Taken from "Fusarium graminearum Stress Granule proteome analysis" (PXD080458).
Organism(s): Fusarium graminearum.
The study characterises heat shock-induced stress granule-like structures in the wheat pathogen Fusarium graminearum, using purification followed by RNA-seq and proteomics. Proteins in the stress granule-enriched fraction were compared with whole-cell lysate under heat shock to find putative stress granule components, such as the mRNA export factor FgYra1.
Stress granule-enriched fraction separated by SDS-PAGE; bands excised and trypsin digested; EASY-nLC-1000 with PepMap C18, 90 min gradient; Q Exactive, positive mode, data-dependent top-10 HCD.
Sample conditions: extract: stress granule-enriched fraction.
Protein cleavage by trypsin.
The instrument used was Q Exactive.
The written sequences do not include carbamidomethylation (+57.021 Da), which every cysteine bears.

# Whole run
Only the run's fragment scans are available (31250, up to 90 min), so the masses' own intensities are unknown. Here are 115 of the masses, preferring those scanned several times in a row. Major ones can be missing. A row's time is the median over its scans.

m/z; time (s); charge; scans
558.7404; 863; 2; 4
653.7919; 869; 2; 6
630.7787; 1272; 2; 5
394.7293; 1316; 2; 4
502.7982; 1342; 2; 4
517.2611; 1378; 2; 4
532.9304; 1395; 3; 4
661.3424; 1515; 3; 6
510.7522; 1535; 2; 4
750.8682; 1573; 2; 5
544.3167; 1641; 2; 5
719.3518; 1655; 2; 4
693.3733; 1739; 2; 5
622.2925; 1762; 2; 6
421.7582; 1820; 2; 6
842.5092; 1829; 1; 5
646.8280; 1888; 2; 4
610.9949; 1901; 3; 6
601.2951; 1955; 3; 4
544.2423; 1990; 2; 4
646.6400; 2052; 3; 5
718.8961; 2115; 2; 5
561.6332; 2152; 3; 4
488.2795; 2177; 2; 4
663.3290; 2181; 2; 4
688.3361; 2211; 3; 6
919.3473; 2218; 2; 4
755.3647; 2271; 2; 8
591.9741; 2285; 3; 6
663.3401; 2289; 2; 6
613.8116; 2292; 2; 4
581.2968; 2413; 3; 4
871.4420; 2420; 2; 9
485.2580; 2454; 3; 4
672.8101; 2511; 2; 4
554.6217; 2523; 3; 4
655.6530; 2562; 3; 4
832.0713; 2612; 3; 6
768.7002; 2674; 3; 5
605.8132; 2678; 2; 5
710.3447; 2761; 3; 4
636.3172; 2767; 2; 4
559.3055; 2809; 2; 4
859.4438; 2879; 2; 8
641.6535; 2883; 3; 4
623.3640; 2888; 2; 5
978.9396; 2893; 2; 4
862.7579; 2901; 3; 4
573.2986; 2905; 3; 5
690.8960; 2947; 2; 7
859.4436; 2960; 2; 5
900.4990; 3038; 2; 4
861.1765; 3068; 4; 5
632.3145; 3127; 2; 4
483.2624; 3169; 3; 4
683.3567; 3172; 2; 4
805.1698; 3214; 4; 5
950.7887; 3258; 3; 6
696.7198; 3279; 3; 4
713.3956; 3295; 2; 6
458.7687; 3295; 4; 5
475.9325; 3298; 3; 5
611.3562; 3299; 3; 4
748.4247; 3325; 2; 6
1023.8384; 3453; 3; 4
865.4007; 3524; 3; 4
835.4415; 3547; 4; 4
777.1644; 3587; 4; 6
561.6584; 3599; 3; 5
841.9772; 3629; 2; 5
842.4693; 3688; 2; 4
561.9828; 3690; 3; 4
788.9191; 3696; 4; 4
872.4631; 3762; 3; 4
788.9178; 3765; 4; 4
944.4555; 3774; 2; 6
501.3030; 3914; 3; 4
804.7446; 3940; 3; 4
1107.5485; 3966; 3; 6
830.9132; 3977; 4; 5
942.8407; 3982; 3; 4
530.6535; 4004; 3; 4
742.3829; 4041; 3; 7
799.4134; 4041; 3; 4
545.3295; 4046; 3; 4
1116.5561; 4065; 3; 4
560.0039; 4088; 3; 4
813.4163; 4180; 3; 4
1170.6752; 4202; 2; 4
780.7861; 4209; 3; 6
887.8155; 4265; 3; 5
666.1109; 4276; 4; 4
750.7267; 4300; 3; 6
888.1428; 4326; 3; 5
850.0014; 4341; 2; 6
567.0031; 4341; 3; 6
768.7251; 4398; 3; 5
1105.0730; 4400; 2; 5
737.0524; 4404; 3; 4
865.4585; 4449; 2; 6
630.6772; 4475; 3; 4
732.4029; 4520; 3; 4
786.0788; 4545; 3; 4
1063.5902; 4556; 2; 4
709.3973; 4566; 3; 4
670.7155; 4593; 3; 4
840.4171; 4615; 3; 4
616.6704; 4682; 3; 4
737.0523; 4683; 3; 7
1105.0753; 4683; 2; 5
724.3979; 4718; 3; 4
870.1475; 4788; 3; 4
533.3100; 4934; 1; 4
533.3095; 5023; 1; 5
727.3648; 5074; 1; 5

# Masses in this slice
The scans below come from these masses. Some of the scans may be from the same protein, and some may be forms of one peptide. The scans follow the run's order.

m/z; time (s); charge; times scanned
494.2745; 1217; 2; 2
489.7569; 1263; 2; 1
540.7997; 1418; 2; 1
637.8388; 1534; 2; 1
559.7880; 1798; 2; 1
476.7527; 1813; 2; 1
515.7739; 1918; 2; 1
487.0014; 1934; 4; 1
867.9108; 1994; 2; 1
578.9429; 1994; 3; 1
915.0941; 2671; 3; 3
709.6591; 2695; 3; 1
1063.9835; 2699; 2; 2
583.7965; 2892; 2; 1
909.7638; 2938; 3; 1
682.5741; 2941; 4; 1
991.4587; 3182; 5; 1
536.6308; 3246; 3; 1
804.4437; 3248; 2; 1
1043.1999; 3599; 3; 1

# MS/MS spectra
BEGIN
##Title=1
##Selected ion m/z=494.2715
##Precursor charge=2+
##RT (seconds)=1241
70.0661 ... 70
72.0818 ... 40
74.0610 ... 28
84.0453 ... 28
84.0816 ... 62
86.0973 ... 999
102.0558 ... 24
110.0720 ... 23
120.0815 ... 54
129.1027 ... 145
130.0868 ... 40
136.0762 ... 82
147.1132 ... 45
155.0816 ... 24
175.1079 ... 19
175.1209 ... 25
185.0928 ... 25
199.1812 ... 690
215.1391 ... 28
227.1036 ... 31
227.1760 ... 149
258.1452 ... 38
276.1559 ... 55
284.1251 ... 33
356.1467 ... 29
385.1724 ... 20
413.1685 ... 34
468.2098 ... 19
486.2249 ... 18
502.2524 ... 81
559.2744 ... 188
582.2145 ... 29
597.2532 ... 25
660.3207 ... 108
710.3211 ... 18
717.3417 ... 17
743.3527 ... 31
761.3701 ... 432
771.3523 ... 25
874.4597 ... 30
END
Top candidate: LITTGPEEK
Confidence: 0.99
Not ruled out: none
Source protein: Glutathione reductase (FUG_LOCUS336989, A0A679P9J9, Gibberella zeae)
Assigned peaks: 70.0661 is immonium P; 74.0610 is immonium T; 84.0453 is immonium E-H2O; 84.0816 is immonium K-NH3; 86.0973 is immonium L/I; 102.0558 is immonium E; 129.1027 is y1-H2O; 130.0868 is y1-NH3; 147.1132 is y1; 155.0816 is internal GP; 199.1812 is a2; 215.1391 is internal IT; 227.1036 is internal PE; 227.1760 is b2; 258.1452 is y2-H2O; 276.1559 is y2; 284.1251 is internal GPE; 356.1467 is internal PEE; 385.1724 is internal TGPE; 413.1685 is internal GPEE; 502.2524 is y4; 559.2744 is y5; 660.3207 is y6; 743.3527 is y7-H2O; 761.3701 is y7; 874.4597 is y8

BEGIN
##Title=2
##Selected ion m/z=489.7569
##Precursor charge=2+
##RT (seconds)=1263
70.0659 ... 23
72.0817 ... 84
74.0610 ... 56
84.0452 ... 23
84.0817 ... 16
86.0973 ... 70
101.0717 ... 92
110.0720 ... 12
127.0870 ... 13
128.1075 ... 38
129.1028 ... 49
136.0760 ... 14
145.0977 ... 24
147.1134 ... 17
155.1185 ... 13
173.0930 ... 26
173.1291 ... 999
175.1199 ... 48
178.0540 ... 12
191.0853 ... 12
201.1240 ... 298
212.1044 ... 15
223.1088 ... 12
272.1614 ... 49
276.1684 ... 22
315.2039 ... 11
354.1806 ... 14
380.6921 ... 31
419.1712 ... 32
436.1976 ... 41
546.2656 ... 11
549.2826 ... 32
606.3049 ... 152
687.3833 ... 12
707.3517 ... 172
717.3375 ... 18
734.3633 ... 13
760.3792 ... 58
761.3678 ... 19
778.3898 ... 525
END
Top candidate: TVATGLCTR
Confidence: 0.99
Not ruled out: none
Source protein: Elongation factor Tu (FUG_LOCUS122190, A0A2H3HLZ4, Gibberella zeae)
Assigned peaks: 72.0817 is immonium V; 74.0610 is a1; 86.0973 is immonium L/I; 145.0977 is internal AT-CO; 173.0930 is internal AT; 173.1291 is a2; 175.1199 is y1; 201.1240 is b2; 272.1614 is b3; 276.1684 is y2; 354.1806 is y6++; 380.6921 is y7-H2O++; 419.1712 is y3-NH3; 436.1976 is y3; 549.2826 is y4; 606.3049 is y5; 707.3517 is y6; 760.3792 is y7-H2O; 761.3678 is y7-NH3; 778.3898 is y7

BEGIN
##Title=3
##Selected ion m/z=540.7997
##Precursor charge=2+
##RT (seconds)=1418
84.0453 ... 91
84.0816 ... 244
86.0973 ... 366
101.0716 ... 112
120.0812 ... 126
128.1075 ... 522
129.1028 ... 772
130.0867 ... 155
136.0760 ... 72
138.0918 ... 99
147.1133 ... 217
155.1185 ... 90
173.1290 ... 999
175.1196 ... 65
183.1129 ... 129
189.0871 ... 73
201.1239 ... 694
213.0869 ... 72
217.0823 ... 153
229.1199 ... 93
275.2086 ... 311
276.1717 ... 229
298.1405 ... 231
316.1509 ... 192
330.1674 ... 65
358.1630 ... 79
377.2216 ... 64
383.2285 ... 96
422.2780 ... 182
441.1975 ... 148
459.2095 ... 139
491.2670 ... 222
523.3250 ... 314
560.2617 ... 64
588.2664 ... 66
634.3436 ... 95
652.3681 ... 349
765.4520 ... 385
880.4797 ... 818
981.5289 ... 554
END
Top candidate: VTDIETFKK
Confidence: 0.99
Not ruled out: none
Source protein: Elongation factor Tu (FUG_LOCUS122190, A0A2H3HLZ4, Gibberella zeae)
Assigned peaks: 84.0453 is immonium E-H2O; 84.0816 is immonium K-NH3; 86.0973 is immonium L/I; 120.0812 is immonium F; 129.1028 is y1-H2O; 130.0867 is y1-NH3; 147.1133 is y1; 173.1290 is a2; 183.1129 is b2-H2O; 189.0871 is internal TD-CO; 201.1239 is b2; 217.0823 is internal TD; 229.1199 is internal DI; 275.2086 is y2; 276.1717 is internal FK; 298.1405 is b3-H2O; 316.1509 is b3; 330.1674 is internal TDI; 358.1630 is internal DIE; 377.2216 is internal TFK; 383.2285 is y6++; 422.2780 is y3; 459.2095 is internal TDIE; 491.2670 is y8++; 523.3250 is y4; 652.3681 is y5; 765.4520 is y6; 880.4797 is y7; 981.5289 is y8

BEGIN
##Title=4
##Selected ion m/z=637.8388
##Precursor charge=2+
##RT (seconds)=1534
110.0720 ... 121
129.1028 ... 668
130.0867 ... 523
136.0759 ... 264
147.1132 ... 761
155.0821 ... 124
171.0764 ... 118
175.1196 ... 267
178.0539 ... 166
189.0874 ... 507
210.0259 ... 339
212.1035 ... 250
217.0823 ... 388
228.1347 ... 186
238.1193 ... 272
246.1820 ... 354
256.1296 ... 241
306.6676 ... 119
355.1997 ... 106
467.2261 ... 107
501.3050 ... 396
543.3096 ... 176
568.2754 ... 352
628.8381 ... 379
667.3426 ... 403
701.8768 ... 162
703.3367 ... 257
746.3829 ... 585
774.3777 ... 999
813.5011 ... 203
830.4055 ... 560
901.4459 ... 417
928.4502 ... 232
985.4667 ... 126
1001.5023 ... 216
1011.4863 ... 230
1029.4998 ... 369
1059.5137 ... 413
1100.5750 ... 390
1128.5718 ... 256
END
Top candidate: RGMVVCAPGTVK
Confidence: 0.99
Not ruled out: none
Source protein: Elongation factor Tu (FUG_LOCUS122190, A0A2H3HLZ4, Gibberella zeae)
Assigned peaks: 129.1028 is y1-H2O; 130.0867 is y1-NH3; 147.1132 is y1; 155.0821 is internal PG; 238.1193 is internal PGT-H2O; 246.1820 is y2; 256.1296 is internal PGT; 355.1997 is internal PGTV; 501.3050 is y5; 543.3096 is b5; 628.8381 is precursor-H2O++; 703.3367 is b6; 746.3829 is a7; 774.3777 is b7; 928.4502 is b9; 1001.5023 is a10; 1011.4863 is b10-H2O; 1029.4998 is b10; 1100.5750 is a11; 1128.5718 is b11
Probably co-isolated: SEGTAYVTYER, 2+, precursor 638.30. Ions: 175.1196 is y1; 217.0823 is b2; 467.2261 is y3; 568.2754 is y4; 667.3426 is y5; 830.4055 is y6; 901.4459 is y7; 1059.5137 is y9

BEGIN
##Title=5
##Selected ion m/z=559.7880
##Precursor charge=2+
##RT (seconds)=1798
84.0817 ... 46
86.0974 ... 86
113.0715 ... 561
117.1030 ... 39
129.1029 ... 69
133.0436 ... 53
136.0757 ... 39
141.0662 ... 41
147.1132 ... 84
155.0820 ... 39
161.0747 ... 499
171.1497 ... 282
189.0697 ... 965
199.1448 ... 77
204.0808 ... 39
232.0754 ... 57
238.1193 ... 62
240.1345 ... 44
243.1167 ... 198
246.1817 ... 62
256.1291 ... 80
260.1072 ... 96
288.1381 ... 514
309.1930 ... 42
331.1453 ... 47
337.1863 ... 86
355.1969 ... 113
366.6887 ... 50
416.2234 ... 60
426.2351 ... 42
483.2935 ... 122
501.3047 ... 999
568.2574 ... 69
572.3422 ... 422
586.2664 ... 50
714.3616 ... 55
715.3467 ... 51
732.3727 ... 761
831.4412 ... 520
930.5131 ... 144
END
Compared with scan 4, the neutral mass is about 156.10 Da lighter. The peaks in common include scan 4's y1, y2 and y5.
Top candidate: GMVVCAPGTVK
Confidence: 0.99
Not ruled out: none
Source protein: Elongation factor Tu (FUG_LOCUS122190, A0A2H3HLZ4, Gibberella zeae)
Assigned peaks: 84.0817 is immonium K-NH3; 129.1029 is y1-H2O; 133.0436 is immonium C(cam); 147.1132 is y1; 155.0820 is internal PG; 161.0747 is a2; 171.1497 is internal VV-CO; 189.0697 is b2; 199.1448 is internal VV; 204.0808 is internal CA-CO; 232.0754 is internal CA; 238.1193 is internal PGT-H2O; 246.1817 is y2; 256.1291 is internal PGT; 260.1072 is internal VC; 288.1381 is b3; 331.1453 is internal VCA; 355.1969 is internal PGTV; 366.6887 is y7++; 416.2234 is y8++; 483.2935 is y5-H2O; 501.3047 is y5; 572.3422 is y6; 714.3616 is y7-H2O; 715.3467 is y7-NH3; 732.3727 is y7; 831.4412 is y8; 930.5131 is y9

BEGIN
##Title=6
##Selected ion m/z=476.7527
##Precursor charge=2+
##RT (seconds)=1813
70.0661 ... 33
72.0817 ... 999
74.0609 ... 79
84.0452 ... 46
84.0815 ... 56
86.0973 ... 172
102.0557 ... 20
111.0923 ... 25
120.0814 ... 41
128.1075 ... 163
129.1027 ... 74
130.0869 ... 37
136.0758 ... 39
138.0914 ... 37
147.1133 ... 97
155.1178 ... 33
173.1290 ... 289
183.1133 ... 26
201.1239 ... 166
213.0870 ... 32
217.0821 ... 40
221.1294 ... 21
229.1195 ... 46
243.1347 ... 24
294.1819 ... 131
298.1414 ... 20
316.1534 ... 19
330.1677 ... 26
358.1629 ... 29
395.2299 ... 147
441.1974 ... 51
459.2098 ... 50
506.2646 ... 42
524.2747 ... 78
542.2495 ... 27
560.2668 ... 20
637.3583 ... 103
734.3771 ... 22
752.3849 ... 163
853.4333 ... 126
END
Against scan 3, the neutral mass is about 128.09 Da lighter. Shared peaks include that scan's b2, b3 and y1. Moved by the same mass: that scan's y3 to 294.1819 (y2 here), y4 to 395.2299 (y3 here), y5 to 524.2747 (y4 here), y6 to 637.3583 (y5 here), y7 to 752.3849 (y6 here).
Top candidate: VTDIETFK
Confidence: 0.99
Not ruled out: none
Source protein: Elongation factor Tu (FUG_LOCUS122190, A0A2H3HLZ4, Gibberella zeae)
Assigned peaks: 72.0817 is immonium V; 74.0609 is immonium T; 84.0452 is immonium E-H2O; 84.0815 is immonium K-NH3; 86.0973 is immonium L/I; 102.0557 is immonium E; 120.0814 is immonium F; 129.1027 is y1-H2O; 130.0869 is y1-NH3; 147.1133 is y1; 173.1290 is a2; 183.1133 is b2-H2O; 201.1239 is b2; 217.0821 is internal TD; 229.1195 is internal DI; 243.1347 is internal IE; 294.1819 is y2; 298.1414 is b3-H2O; 316.1534 is b3; 330.1677 is internal TDI; 358.1629 is internal DIE; 395.2299 is y3; 459.2098 is internal TDIE; 506.2646 is y4-H2O; 524.2747 is y4; 637.3583 is y5; 734.3771 is y6-H2O; 752.3849 is y6; 853.4333 is y7

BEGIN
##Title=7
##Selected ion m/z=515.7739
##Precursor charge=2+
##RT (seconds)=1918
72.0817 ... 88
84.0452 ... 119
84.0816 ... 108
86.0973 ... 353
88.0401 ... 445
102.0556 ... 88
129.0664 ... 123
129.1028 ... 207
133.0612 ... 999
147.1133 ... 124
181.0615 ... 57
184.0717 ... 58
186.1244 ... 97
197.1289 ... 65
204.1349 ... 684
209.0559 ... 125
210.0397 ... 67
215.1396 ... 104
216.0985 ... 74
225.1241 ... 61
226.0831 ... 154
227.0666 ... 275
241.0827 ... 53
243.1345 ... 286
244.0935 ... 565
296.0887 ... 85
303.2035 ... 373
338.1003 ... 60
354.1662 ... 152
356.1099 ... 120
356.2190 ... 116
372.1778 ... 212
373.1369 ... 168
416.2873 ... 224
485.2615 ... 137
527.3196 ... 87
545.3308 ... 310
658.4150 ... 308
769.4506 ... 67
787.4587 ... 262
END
Top candidate: DQEIELVGK
Confidence: 0.99
Not ruled out: none
Source protein: Elongation factor Tu (FUG_LOCUS122190, A0A2H3HLZ4, Gibberella zeae)
Assigned peaks: 72.0817 is immonium V; 84.0452 is immonium E-H2O; 84.0816 is immonium K-NH3; 86.0973 is immonium L/I; 88.0401 is a1; 102.0556 is immonium E; 129.1028 is y1-H2O; 147.1133 is y1; 186.1244 is y2-H2O; 204.1349 is y2; 215.1396 is internal EI-CO; 216.0985 is a2; 225.1241 is internal EI-H2O; 226.0831 is b2-H2O; 227.0666 is b2-NH3; 243.1345 is internal EI; 244.0935 is b2; 303.2035 is y3; 354.1662 is internal EIE-H2O; 356.1099 is b3-NH3; 356.2190 is internal IEL; 372.1778 is internal EIE; 373.1369 is b3; 416.2873 is y4; 485.2615 is internal EIEL; 527.3196 is y5-H2O; 545.3308 is y5; 658.4150 is y6; 769.4506 is y7-H2O; 787.4587 is y7

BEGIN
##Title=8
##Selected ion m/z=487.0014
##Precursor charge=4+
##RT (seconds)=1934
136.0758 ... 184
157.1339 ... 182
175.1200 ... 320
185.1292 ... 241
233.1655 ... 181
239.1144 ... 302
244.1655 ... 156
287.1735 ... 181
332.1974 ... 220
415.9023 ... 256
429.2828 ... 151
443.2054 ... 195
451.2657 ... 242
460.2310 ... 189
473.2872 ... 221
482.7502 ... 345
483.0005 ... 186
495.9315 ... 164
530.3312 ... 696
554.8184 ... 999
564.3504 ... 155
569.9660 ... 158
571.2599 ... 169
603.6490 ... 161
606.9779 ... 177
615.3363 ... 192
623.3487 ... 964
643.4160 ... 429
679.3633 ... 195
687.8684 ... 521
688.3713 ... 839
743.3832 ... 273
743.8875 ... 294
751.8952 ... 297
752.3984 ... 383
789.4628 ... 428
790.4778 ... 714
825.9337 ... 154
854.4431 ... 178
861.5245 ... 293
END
Top candidate: HTGFQEHYRPQLYLR
Confidence: 0.99
Not ruled out: none
Source protein: Elongation factor Tu (FUG_LOCUS122190, A0A2H3HLZ4, Gibberella zeae)
Assigned peaks: 136.0758 is immonium Y; 175.1200 is y1; 239.1144 is b2; 415.9023 is y9+++; 443.2054 is b4; 451.2657 is y3; 473.2872 is y7++; 482.7502 is precursor-NH3++++; 483.0005 is precursor-NH3++++ 13C; 554.8184 is y8++; 564.3504 is y4; 571.2599 is b5; 623.3487 is y9++; 679.3633 is y10-NH3++; 687.8684 is y10++; 688.3713 is y10++ 13C; 743.3832 is y11-NH3++; 743.8875 is y11-NH3++ 13C; 751.8952 is y11++; 752.3984 is y11++ 13C; 789.4628 is y6
Probably co-isolated: LAFLTGKPK, 2+, precursor 487.80. Ions: 185.1292 is b2; 244.1655 is y2; 332.1974 is b3; 429.2828 is y4; 530.3312 is y5; 643.4160 is y6; 861.5245 is y8

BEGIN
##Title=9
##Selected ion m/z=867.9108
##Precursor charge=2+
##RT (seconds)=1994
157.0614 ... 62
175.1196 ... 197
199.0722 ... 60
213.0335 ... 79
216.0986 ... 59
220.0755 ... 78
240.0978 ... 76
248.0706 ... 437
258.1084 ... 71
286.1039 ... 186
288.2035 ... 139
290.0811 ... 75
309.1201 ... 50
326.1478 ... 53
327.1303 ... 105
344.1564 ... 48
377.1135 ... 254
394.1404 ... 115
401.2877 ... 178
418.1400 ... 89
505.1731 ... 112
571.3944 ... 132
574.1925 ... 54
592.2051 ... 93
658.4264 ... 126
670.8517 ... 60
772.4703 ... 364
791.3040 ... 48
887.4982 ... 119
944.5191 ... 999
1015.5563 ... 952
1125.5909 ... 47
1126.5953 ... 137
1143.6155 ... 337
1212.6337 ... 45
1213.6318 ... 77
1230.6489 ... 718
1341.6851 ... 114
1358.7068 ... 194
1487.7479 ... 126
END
Top candidate: SCEQSQAGDNSGLLIR
Confidence: 0.99
Not ruled out: none
Source protein: Elongation factor Tu (FUG_LOCUS122190, A0A2H3HLZ4, Gibberella zeae)
Assigned peaks: 175.1196 is y1; 216.0986 is internal QS; 220.0755 is a2; 240.0978 is internal EQ-H2O; 248.0706 is b2; 258.1084 is internal EQ; 288.2035 is y2; 290.0811 is internal CE; 326.1478 is internal QSQ-H2O; 344.1564 is internal QSQ; 377.1135 is b3; 401.2877 is y3; 418.1400 is internal CEQ; 505.1731 is b4; 571.3944 is y5; 574.1925 is b5-H2O; 592.2051 is b5; 658.4264 is y6; 670.8517 is y13-H2O++; 772.4703 is y7; 791.3040 is b7; 887.4982 is y8; 944.5191 is y9; 1015.5563 is y10; 1126.5953 is y11-NH3; 1143.6155 is y11; 1212.6337 is y12-H2O; 1213.6318 is y12-NH3; 1230.6489 is y12; 1341.6851 is y13-NH3; 1358.7068 is y13; 1487.7479 is y14

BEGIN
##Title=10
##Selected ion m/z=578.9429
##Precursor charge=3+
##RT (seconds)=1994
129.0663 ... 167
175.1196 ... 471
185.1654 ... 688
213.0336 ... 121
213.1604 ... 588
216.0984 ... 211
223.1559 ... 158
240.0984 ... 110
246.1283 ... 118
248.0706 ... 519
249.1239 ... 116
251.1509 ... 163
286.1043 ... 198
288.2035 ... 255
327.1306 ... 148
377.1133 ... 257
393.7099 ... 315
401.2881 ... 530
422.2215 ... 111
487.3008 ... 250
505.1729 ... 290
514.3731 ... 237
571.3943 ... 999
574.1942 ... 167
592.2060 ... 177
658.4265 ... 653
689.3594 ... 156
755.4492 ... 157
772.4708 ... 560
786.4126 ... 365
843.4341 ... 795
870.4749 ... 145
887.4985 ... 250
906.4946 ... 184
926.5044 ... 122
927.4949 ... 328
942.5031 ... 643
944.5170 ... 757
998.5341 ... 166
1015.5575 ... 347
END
The same neutral mass as scan 9, in a different charge state and at about the same time. The peaks in common include that scan's y2, y3, y5, y6, y7, y8, y9 and y10.
Top candidate: SCEQSQAGDNSGLLIR
Confidence: 0.99
Not ruled out: none
Source protein: Elongation factor Tu (FUG_LOCUS122190, A0A2H3HLZ4, Gibberella zeae)
Assigned peaks: 129.0663 is internal AG; 175.1196 is y1; 216.0984 is internal QS; 248.0706 is b2; 288.2035 is y2; 377.1133 is b3; 401.2881 is y3; 505.1729 is b4; 514.3731 is y4; 571.3943 is y5; 574.1942 is b5-H2O; 592.2060 is b5; 658.4265 is y6; 755.4492 is y7-NH3; 772.4708 is y7; 870.4749 is y8-NH3; 887.4985 is y8; 926.5044 is y9-H2O; 927.4949 is y9-NH3; 944.5170 is y9; 998.5341 is y10-NH3; 1015.5575 is y10
Probably co-isolated: VIVGPSDAGLAR, 2+, precursor 577.83. Ions: 213.1604 is b2; 487.3008 is y5; 689.3594 is y7; 786.4126 is y8; 843.4341 is y9; 942.5031 is y10

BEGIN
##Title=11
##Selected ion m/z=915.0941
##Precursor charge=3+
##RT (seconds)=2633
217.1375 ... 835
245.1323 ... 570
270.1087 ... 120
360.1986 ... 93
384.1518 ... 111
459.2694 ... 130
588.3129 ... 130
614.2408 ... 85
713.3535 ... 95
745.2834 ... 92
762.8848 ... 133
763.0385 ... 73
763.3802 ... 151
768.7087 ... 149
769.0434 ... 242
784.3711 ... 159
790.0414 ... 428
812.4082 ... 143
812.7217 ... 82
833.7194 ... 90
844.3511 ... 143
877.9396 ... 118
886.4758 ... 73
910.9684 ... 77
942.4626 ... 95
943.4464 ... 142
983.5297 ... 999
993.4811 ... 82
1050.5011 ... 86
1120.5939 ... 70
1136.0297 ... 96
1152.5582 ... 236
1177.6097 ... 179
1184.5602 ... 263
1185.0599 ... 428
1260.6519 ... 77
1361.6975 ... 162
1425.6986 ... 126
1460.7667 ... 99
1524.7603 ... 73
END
Top candidate: MIMPGDNTEMVVTM(+15.99)GHPNAIEVGQR
Confidence: 0.99
Not ruled out: none
Source protein: Elongation factor Tu (FUG_LOCUS122190, A0A2H3HLZ4, Gibberella zeae)
Assigned peaks: 217.1375 is a2; 245.1323 is b2; 270.1087 is internal PGD; 360.1986 is y3; 384.1518 is internal PGDN; 459.2694 is y4; 588.3129 is y5; 614.2408 is internal PGDNTE; 713.3535 is y13++; 762.8848 is y14++; 763.3802 is y14++ 13C; 790.0414 is y22+++; 833.7194 is y23+++; 877.9396 is y16++; 886.4758 is y8; 942.4626 is y17++; 983.5297 is y9; 1120.5939 is y10; 1136.0297 is y21++; 1152.5582 is y22-CH4SO++; 1177.6097 is y11; 1184.5602 is y22++; 1185.0599 is y22++ 13C; 1260.6519 is y12-CH4SO; 1361.6975 is y13-CH4SO; 1425.6986 is y13; 1460.7667 is y14-CH4SO; 1524.7603 is y14

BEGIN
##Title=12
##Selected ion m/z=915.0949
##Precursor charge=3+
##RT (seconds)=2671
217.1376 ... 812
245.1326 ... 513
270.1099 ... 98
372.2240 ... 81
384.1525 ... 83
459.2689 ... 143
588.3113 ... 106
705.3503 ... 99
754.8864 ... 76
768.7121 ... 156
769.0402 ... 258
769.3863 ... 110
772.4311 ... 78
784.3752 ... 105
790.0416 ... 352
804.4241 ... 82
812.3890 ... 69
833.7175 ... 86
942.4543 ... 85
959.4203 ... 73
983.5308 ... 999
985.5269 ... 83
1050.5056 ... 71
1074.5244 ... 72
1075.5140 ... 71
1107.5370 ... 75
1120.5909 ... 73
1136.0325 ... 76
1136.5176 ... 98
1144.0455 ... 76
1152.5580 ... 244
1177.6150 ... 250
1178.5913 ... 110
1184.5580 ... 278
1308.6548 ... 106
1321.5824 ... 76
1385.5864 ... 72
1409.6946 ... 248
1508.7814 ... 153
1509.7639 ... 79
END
Same precursor as scan 11. A modification may sit on another residue here, which would move the fragments between the two sites. Shared peaks include that scan's y9, y10, y11, y17++, y21++, y22++, y22+++ and y23+++.
Top candidate: MIMPGDNTEM(+15.99)VVTMGHPNAIEVGQR
Confidence: 0.99
Not ruled out: none
Source protein: Elongation factor Tu (FUG_LOCUS122190, A0A2H3HLZ4, Gibberella zeae)
Assigned peaks: 217.1376 is a2; 245.1326 is b2; 270.1099 is internal PGD; 384.1525 is internal PGDN; 459.2689 is y4; 588.3113 is y5; 705.3503 is y13++; 754.8864 is y14++; 772.4311 is y7; 790.0416 is y22+++; 804.4241 is y15++; 833.7175 is y23+++; 942.4543 is y17++; 983.5308 is y9; 1120.5909 is y10; 1136.0325 is y21++; 1152.5580 is y22-CH4SO++; 1177.6150 is y11; 1184.5580 is y22++; 1308.6548 is y12; 1409.6946 is y13; 1508.7814 is y14

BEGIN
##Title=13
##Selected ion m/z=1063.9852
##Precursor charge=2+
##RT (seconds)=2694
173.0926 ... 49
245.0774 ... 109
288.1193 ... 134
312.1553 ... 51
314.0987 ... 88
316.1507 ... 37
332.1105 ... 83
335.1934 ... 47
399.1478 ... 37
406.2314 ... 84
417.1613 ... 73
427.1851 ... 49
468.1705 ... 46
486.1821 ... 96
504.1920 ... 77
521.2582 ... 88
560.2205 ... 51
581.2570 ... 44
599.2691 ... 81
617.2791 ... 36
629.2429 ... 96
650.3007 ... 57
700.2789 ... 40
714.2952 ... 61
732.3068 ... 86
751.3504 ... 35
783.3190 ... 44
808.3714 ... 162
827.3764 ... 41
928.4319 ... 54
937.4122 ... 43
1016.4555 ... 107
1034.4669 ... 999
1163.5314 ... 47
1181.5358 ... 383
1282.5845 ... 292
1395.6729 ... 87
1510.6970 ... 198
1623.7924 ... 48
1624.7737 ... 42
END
Top candidate: TADESIDLTFPEGTEDATSK
Confidence: 0.99
Not ruled out: none
Source protein: Elongation factor Tu (FUG_LOCUS122190, A0A2H3HLZ4, Gibberella zeae)
Assigned peaks: 173.0926 is b2; 245.0774 is internal DE; 288.1193 is b3; 314.0987 is internal DES-H2O; 316.1507 is internal SID; 332.1105 is internal DES; 335.1934 is y3; 399.1478 is b4-H2O; 406.2314 is y4; 417.1613 is b4; 486.1821 is b5-H2O; 504.1920 is b5; 521.2582 is y5; 599.2691 is b6-H2O; 617.2791 is b6; 629.2429 is internal PEGTED; 650.3007 is y6; 714.2952 is b7-H2O; 732.3068 is b7; 751.3504 is y7; 808.3714 is y8; 827.3764 is b8-H2O; 928.4319 is b9-H2O; 937.4122 is y9; 1016.4555 is y10-H2O; 1034.4669 is y10; 1163.5314 is y11-H2O; 1181.5358 is y11; 1282.5845 is y12; 1395.6729 is y13; 1510.6970 is y14; 1623.7924 is y15

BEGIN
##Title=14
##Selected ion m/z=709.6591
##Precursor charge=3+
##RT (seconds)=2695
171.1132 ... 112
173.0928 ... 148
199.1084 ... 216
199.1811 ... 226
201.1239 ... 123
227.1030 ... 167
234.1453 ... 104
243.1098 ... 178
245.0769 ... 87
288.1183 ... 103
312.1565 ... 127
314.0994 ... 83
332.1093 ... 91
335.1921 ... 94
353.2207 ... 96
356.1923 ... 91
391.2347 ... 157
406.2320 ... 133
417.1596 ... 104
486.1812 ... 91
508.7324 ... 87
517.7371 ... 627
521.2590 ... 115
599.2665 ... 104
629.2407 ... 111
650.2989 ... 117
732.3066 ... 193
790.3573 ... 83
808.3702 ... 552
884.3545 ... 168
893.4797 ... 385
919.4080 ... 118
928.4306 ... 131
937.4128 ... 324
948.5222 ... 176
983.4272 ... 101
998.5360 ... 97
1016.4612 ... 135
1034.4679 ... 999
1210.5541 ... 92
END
The same neutral mass as scan 13, at another charge and at about the same time. The peaks in common include that scan's b7, y3, y4, y5, y6, y8, y9 and y10.
Top candidate: TADESIDLTFPEGTEDATSK
Confidence: 0.99
Not ruled out: none
Source protein: Elongation factor Tu (FUG_LOCUS122190, A0A2H3HLZ4, Gibberella zeae)
Assigned peaks: 173.0928 is b2; 199.1084 is internal PE-CO; 201.1239 is internal SI; 227.1030 is internal PE; 234.1453 is y2; 245.0769 is internal DE; 288.1183 is b3; 314.0994 is internal DES-H2O; 332.1093 is internal DES; 335.1921 is y3; 406.2320 is y4; 417.1596 is b4; 486.1812 is b5-H2O; 508.7324 is y10-H2O++; 517.7371 is y10++; 521.2590 is y5; 599.2665 is b6-H2O; 629.2407 is internal PEGTED; 650.2989 is y6; 732.3066 is b7; 790.3573 is y8-H2O; 808.3702 is y8; 919.4080 is y9-H2O; 928.4306 is b9-H2O; 937.4128 is y9; 1016.4612 is y10-H2O; 1034.4679 is y10

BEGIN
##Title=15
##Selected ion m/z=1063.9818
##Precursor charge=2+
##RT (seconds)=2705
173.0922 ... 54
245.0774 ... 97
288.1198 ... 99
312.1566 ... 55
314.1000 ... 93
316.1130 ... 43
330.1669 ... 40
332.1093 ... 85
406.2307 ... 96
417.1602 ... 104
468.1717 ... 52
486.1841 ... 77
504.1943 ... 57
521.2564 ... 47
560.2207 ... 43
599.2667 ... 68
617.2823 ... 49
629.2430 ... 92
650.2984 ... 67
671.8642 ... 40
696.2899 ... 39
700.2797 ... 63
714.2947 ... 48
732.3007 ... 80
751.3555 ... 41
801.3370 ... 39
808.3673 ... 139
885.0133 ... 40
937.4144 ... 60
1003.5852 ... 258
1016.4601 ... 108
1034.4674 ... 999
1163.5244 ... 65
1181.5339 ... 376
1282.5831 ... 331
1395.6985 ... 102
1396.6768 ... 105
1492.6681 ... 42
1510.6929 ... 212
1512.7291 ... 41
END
The same neutral mass as scan 14, at another charge and at about the same time. The peaks in common include that scan's b4, b7, y4, y5, y6, y8, y9 and y10.
Top candidate: TADESIDLTFPEGTEDATSK
Confidence: 0.99
Not ruled out: none
Source protein: Elongation factor Tu (FUG_LOCUS122190, A0A2H3HLZ4, Gibberella zeae)
Assigned peaks: 173.0922 is b2; 245.0774 is internal DE; 288.1198 is b3; 312.1566 is internal ESI-H2O; 314.1000 is internal DES-H2O; 316.1130 is internal ADE; 330.1669 is internal ESI; 332.1093 is internal DES; 406.2307 is y4; 417.1602 is b4; 486.1841 is b5-H2O; 504.1943 is b5; 521.2564 is y5; 599.2667 is b6-H2O; 617.2823 is b6; 629.2430 is internal PEGTED; 650.2984 is y6; 714.2947 is b7-H2O; 732.3007 is b7; 751.3555 is y7; 808.3673 is y8; 937.4144 is y9; 1016.4601 is y10-H2O; 1034.4674 is y10; 1163.5244 is y11-H2O; 1181.5339 is y11; 1282.5831 is y12; 1492.6681 is y14-H2O; 1510.6929 is y14

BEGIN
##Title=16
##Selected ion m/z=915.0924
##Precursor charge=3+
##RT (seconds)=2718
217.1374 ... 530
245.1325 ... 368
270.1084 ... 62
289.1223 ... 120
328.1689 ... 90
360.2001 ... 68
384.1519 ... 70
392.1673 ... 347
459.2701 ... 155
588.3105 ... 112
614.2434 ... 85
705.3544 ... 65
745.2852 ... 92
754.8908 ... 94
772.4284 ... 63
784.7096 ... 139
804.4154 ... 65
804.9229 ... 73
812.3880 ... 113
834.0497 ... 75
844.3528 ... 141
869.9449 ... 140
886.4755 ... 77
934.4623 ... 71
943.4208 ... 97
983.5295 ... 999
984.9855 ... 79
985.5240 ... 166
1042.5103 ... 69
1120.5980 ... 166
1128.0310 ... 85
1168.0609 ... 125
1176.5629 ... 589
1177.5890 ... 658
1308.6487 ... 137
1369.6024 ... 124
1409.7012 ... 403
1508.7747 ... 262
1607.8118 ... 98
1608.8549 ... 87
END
The same precursor as scan 11. A modification may sit on another residue here, which would move the fragments between the two sites. Shared peaks include that scan's b2, y3, y4, y5, y8, y9 and y10.
Top candidate: MIM(+15.99)PGDNTEMVVTMGHPNAIEVGQR
Confidence: 0.98
Not ruled out: none
Source protein: Elongation factor Tu (FUG_LOCUS122190, A0A2H3HLZ4, Gibberella zeae)
Assigned peaks: 217.1374 is a2; 245.1325 is b2; 270.1084 is internal PGD; 328.1689 is b3-CH4SO; 360.2001 is y3; 384.1519 is internal PGDN; 392.1673 is b3; 459.2701 is y4; 588.3105 is y5; 614.2434 is internal PGDNTE; 705.3544 is y13++; 754.8908 is y14++; 772.4284 is y7; 784.7096 is y22+++; 804.4154 is y15++; 804.9229 is y15++ 13C; 869.9449 is y16++; 886.4755 is y8; 934.4623 is y17++; 983.5295 is y9; 984.9855 is y18++; 1120.5980 is y10; 1128.0310 is y21++; 1168.0609 is y22-NH3++; 1176.5629 is y22++; 1308.6487 is y12; 1409.7012 is y13; 1508.7747 is y14

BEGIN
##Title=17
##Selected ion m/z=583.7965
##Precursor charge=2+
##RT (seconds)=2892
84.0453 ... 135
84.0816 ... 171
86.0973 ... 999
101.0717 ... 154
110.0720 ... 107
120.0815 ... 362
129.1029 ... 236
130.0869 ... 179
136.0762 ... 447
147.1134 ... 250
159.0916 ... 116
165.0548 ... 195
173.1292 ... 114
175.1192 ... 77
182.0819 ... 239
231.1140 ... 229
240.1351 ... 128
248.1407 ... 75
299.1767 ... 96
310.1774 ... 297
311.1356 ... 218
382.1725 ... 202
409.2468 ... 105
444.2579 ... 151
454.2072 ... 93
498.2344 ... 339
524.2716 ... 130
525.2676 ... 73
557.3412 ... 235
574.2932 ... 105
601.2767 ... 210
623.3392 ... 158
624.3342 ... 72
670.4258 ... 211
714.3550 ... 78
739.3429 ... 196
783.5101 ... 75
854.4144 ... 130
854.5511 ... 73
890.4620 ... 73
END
Top candidate: SHTQFLASLY
Confidence: 0.75
Not ruled out: none
Source protein: Elongation factor Tu (FUG_LOCUS122190, A0A2H3HLZ4, Gibberella zeae), if the peptide is right
Assigned peaks: 84.0453 is immonium Q-NH3; 86.0973 is immonium L/I; 101.0717 is immonium Q; 110.0720 is immonium H; 120.0815 is immonium F; 136.0762 is immonium Y; 182.0819 is y1; 454.2072 is b4; 601.2767 is b5; 714.3550 is b6; 854.4144 is b8-H2O

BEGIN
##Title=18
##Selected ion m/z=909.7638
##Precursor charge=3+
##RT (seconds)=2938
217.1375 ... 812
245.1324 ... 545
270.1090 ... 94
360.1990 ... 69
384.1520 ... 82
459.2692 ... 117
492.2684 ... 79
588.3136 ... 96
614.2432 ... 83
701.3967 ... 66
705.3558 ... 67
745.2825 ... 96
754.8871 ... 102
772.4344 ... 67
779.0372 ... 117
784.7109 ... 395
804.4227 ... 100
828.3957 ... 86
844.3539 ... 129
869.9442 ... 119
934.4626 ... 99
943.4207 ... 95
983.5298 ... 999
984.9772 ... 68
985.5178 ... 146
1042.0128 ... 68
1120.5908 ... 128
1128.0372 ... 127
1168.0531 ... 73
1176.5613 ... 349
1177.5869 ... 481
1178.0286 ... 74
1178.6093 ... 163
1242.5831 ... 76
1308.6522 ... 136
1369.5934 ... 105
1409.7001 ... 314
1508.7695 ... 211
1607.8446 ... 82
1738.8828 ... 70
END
Compared with scan 16, the neutral mass is about 15.99 Da lighter. Shared peaks include scan 16's y14, y14++, y15++, y16++, y17++, y21++, y22++ and y22+++.
Top candidate: MIMPGDNTEMVVTMGHPNAIEVGQR
Confidence: 0.99
Not ruled out: none
Source protein: Elongation factor Tu (FUG_LOCUS122190, A0A2H3HLZ4, Gibberella zeae)
Assigned peaks: 217.1375 is a2; 245.1324 is b2; 270.1090 is internal PGD; 360.1990 is y3; 384.1520 is internal PGDN; 459.2692 is y4; 492.2684 is y9++; 588.3136 is y5; 614.2432 is internal PGDNTE; 701.3967 is y6; 705.3558 is y13++; 754.8871 is y14++; 772.4344 is y7; 784.7109 is y22+++; 804.4227 is y15++; 828.3957 is y23+++; 869.9442 is y16++; 934.4626 is y17++; 983.5298 is y9; 1042.0128 is y19++; 1120.5908 is y10; 1128.0372 is y21++; 1168.0531 is y22-NH3++; 1176.5613 is y22++; 1308.6522 is y12; 1409.7001 is y13; 1508.7695 is y14; 1607.8446 is y15; 1738.8828 is y16

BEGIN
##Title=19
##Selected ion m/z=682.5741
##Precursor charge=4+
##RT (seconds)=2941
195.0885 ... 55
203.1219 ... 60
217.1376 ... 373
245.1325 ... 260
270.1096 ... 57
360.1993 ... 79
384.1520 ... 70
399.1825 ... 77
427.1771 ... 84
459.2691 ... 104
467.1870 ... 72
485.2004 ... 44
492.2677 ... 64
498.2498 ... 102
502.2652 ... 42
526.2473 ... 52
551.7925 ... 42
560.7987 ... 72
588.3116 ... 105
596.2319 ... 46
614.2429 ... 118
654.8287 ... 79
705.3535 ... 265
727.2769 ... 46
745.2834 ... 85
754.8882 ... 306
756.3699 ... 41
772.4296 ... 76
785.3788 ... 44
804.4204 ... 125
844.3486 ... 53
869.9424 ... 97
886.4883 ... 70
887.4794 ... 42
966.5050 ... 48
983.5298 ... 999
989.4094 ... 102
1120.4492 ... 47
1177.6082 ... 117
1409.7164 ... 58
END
Same neutral mass as scan 18, at another charge and at about the same time. The peaks in common include scan 18's y5, y7, y9, y9++, y13++, y14++, y15++ and y16++.
Top candidate: MIMPGDNTEMVVTMGHPNAIEVGQR
Confidence: 0.99
Not ruled out: none
Source protein: Elongation factor Tu (FUG_LOCUS122190, A0A2H3HLZ4, Gibberella zeae)
Assigned peaks: 195.0885 is internal GH; 217.1376 is a2; 245.1325 is b2; 270.1096 is internal PGD; 360.1993 is y3; 384.1520 is internal PGDN; 427.1771 is internal TMGH; 459.2691 is y4; 485.2004 is internal PGDNT; 492.2677 is y9++; 551.7925 is y10-H2O++; 560.7987 is y10++; 588.3116 is y5; 614.2429 is internal PGDNTE; 654.8287 is y12++; 705.3535 is y13++; 754.8882 is y14++; 772.4296 is y7; 804.4204 is y15++; 869.9424 is y16++; 966.5050 is y9-NH3; 983.5298 is y9; 989.4094 is b9; 1120.4492 is b10; 1177.6082 is y11

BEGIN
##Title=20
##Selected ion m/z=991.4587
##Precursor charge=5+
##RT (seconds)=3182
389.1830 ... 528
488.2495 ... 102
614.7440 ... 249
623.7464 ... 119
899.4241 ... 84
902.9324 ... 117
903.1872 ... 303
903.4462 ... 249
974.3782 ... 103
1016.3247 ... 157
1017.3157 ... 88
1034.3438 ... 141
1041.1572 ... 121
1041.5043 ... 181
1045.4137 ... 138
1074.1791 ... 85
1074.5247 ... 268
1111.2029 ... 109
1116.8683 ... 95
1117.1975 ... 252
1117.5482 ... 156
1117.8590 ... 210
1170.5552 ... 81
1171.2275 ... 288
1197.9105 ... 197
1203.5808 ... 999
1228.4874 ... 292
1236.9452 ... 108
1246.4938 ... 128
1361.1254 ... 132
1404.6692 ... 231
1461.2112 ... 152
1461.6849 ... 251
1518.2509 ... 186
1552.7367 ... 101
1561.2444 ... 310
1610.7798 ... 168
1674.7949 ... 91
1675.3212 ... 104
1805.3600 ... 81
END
Top candidate: none found

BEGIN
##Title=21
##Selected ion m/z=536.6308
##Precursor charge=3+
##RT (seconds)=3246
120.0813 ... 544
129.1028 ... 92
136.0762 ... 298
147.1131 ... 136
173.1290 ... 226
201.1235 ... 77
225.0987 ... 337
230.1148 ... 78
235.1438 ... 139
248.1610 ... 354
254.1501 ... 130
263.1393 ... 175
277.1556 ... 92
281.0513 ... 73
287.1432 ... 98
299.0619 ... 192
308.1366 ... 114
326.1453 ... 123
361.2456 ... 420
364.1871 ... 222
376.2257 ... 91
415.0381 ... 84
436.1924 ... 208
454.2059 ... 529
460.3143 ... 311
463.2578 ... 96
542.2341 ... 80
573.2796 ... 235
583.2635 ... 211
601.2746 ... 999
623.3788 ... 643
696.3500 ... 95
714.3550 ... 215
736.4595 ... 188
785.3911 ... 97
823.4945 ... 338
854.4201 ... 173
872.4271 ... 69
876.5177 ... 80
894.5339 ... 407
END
Top candidate: SHTQFLASLYVLTK
Confidence: 0.99
Not ruled out: none
Source protein: Elongation factor Tu (FUG_LOCUS122190, A0A2H3HLZ4, Gibberella zeae)
Assigned peaks: 120.0813 is immonium F; 129.1028 is y1-H2O; 136.0762 is immonium Y; 147.1131 is y1; 173.1290 is internal SL-CO; 201.1235 is internal SL; 225.0987 is b2; 230.1148 is internal TQ; 235.1438 is internal YV-CO; 248.1610 is y2; 263.1393 is internal YV; 277.1556 is internal LY; 308.1366 is b3-H2O; 326.1453 is b3; 361.2456 is y3; 364.1871 is internal SLY; 376.2257 is internal LYV; 436.1924 is b4-H2O; 454.2059 is b4; 460.3143 is y4; 463.2578 is internal SLYV; 573.2796 is a5; 583.2635 is b5-H2O; 601.2746 is b5; 623.3788 is y5; 696.3500 is b6-H2O; 714.3550 is b6; 736.4595 is y6; 785.3911 is b7; 823.4945 is y7; 854.4201 is b8-H2O; 872.4271 is b8; 876.5177 is y8-H2O; 894.5339 is y8

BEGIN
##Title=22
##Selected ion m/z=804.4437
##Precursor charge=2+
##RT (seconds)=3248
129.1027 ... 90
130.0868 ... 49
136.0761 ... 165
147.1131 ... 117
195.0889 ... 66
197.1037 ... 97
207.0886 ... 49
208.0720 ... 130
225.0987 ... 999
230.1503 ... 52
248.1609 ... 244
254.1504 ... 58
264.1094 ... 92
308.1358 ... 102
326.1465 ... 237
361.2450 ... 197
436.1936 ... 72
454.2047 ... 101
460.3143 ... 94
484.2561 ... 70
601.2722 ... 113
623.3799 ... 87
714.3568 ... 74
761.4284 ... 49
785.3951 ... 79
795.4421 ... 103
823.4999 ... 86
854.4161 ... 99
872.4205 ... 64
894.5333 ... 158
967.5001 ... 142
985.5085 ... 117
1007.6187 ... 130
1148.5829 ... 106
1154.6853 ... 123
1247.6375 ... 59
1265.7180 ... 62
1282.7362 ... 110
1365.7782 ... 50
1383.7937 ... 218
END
The same neutral mass as scan 21, at another charge and at about the same time. Recurring here: scan 21's b8, y1, y2, y3, y4, y5, y7 and y8.
Top candidate: SHTQFLASLYVLTK
Confidence: 0.99
Not ruled out: none
Source protein: Elongation factor Tu (FUG_LOCUS122190, A0A2H3HLZ4, Gibberella zeae)
Assigned peaks: 129.1027 is y1-H2O; 130.0868 is y1-NH3; 136.0761 is immonium Y; 147.1131 is y1; 197.1037 is a2; 207.0886 is b2-H2O; 225.0987 is b2; 230.1503 is y2-H2O; 248.1609 is y2; 308.1358 is b3-H2O; 326.1465 is b3; 361.2450 is y3; 436.1936 is b4-H2O; 454.2047 is b4; 460.3143 is y4; 484.2561 is b9-H2O++; 601.2722 is b5; 623.3799 is y5; 714.3568 is b6; 785.3951 is b7; 795.4421 is precursor-H2O++; 823.4999 is y7; 854.4161 is b8-H2O; 872.4205 is b8; 894.5333 is y8; 967.5001 is b9-H2O; 985.5085 is b9; 1007.6187 is y9; 1148.5829 is b10; 1154.6853 is y10; 1247.6375 is b11; 1265.7180 is y11-NH3; 1282.7362 is y11; 1365.7782 is y12-H2O; 1383.7937 is y12

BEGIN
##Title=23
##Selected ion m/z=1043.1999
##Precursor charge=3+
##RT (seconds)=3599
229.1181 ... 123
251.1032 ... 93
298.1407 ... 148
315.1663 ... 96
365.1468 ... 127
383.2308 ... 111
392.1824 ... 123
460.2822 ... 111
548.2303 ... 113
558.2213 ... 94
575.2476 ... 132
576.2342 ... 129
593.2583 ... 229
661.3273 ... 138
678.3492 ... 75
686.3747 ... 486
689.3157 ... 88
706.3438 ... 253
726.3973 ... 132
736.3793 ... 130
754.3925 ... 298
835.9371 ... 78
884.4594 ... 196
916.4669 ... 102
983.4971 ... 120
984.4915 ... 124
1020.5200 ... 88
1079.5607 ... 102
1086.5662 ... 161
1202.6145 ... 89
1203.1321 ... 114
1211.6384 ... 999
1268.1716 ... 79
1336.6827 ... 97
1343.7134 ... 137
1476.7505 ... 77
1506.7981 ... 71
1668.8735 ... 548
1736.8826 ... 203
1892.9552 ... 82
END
Top candidate: LDYSNIPSVVFSHPEVGSIGLTEPEAIEK
Confidence: 0.90
Not ruled out: none
Source protein: Glutathione reductase (FUG_LOCUS336989, A0A679P9J9, Gibberella zeae)
Assigned peaks: 229.1181 is b2; 251.1032 is internal YS; 298.1407 is internal PEA; 315.1663 is internal SNI; 365.1468 is internal YSN; 383.2308 is internal PSVV; 392.1824 is b3; 460.2822 is y4; 575.2476 is b5-H2O; 576.2342 is b5-NH3; 593.2583 is b5; 678.3492 is a6; 686.3747 is y6; 689.3157 is b6-NH3; 706.3438 is b6; 916.4669 is y8; 1020.5200 is y19++; 1086.5662 is y10; 1202.6145 is y23-H2O++; 1203.1321 is y23-NH3++; 1211.6384 is y23++; 1268.1716 is y24++; 1343.7134 is y13; 1668.8735 is y16; 1892.9552 is y18

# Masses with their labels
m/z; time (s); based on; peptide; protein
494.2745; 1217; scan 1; LITTGPEEK; Glutathione reductase (A0A679P9J9)
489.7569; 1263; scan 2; TVATGLCTR; Elongation factor Tu (A0A2H3HLZ4)
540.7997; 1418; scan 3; VTDIETFKK; Elongation factor Tu (A0A2H3HLZ4)
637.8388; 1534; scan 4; RGMVVCAPGTVK; Elongation factor Tu (A0A2H3HLZ4)
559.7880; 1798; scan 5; GMVVCAPGTVK; Elongation factor Tu (A0A2H3HLZ4)
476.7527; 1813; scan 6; VTDIETFK; Elongation factor Tu (A0A2H3HLZ4)
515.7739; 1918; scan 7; DQEIELVGK; Elongation factor Tu (A0A2H3HLZ4)
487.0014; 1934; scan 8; HTGFQEHYRPQLYLR; Elongation factor Tu (A0A2H3HLZ4)
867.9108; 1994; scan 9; SCEQSQAGDNSGLLIR; Elongation factor Tu (A0A2H3HLZ4)
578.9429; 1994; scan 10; SCEQSQAGDNSGLLIR; Elongation factor Tu (A0A2H3HLZ4)
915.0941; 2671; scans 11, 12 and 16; MIMPGDNTEMVVTM(+15.99)GHPNAIEVGQR; Elongation factor Tu (A0A2H3HLZ4)
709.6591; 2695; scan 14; TADESIDLTFPEGTEDATSK; Elongation factor Tu (A0A2H3HLZ4)
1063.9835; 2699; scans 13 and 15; TADESIDLTFPEGTEDATSK; Elongation factor Tu (A0A2H3HLZ4)
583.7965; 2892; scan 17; SHTQFLASLY (uncertain); Elongation factor Tu (A0A2H3HLZ4), if the peptide is right
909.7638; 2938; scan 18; MIMPGDNTEMVVTMGHPNAIEVGQR; Elongation factor Tu (A0A2H3HLZ4)
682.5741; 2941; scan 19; MIMPGDNTEMVVTMGHPNAIEVGQR; Elongation factor Tu (A0A2H3HLZ4)
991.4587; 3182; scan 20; not assigned; -
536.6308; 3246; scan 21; SHTQFLASLYVLTK; Elongation factor Tu (A0A2H3HLZ4)
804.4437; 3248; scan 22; SHTQFLASLYVLTK; Elongation factor Tu (A0A2H3HLZ4)
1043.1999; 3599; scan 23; LDYSNIPSVVFSHPEVGSIGLTEPEAIEK; Glutathione reductase (A0A679P9J9)

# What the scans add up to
- Scans 1 and 23: 2 peptides of Glutathione reductase (FUG_LOCUS336989, A0A679P9J9, Gibberella zeae). These scans cover residues 388-416 and 449-457 of its 506 residues.
- Scans 2, 3, 4, 5, 6, 7, 8, 9, 10, 11, 12, 13, 14, 15, 16, 18, 19, 21 and 22: 11 peptides of Elongation factor Tu (FUG_LOCUS122190, A0A2H3HLZ4, Gibberella zeae). These scans cover residues 285-293, 302-326, 335-360, 366-425 and 434-442 of its 445 residues. Scan 17 may belong here too.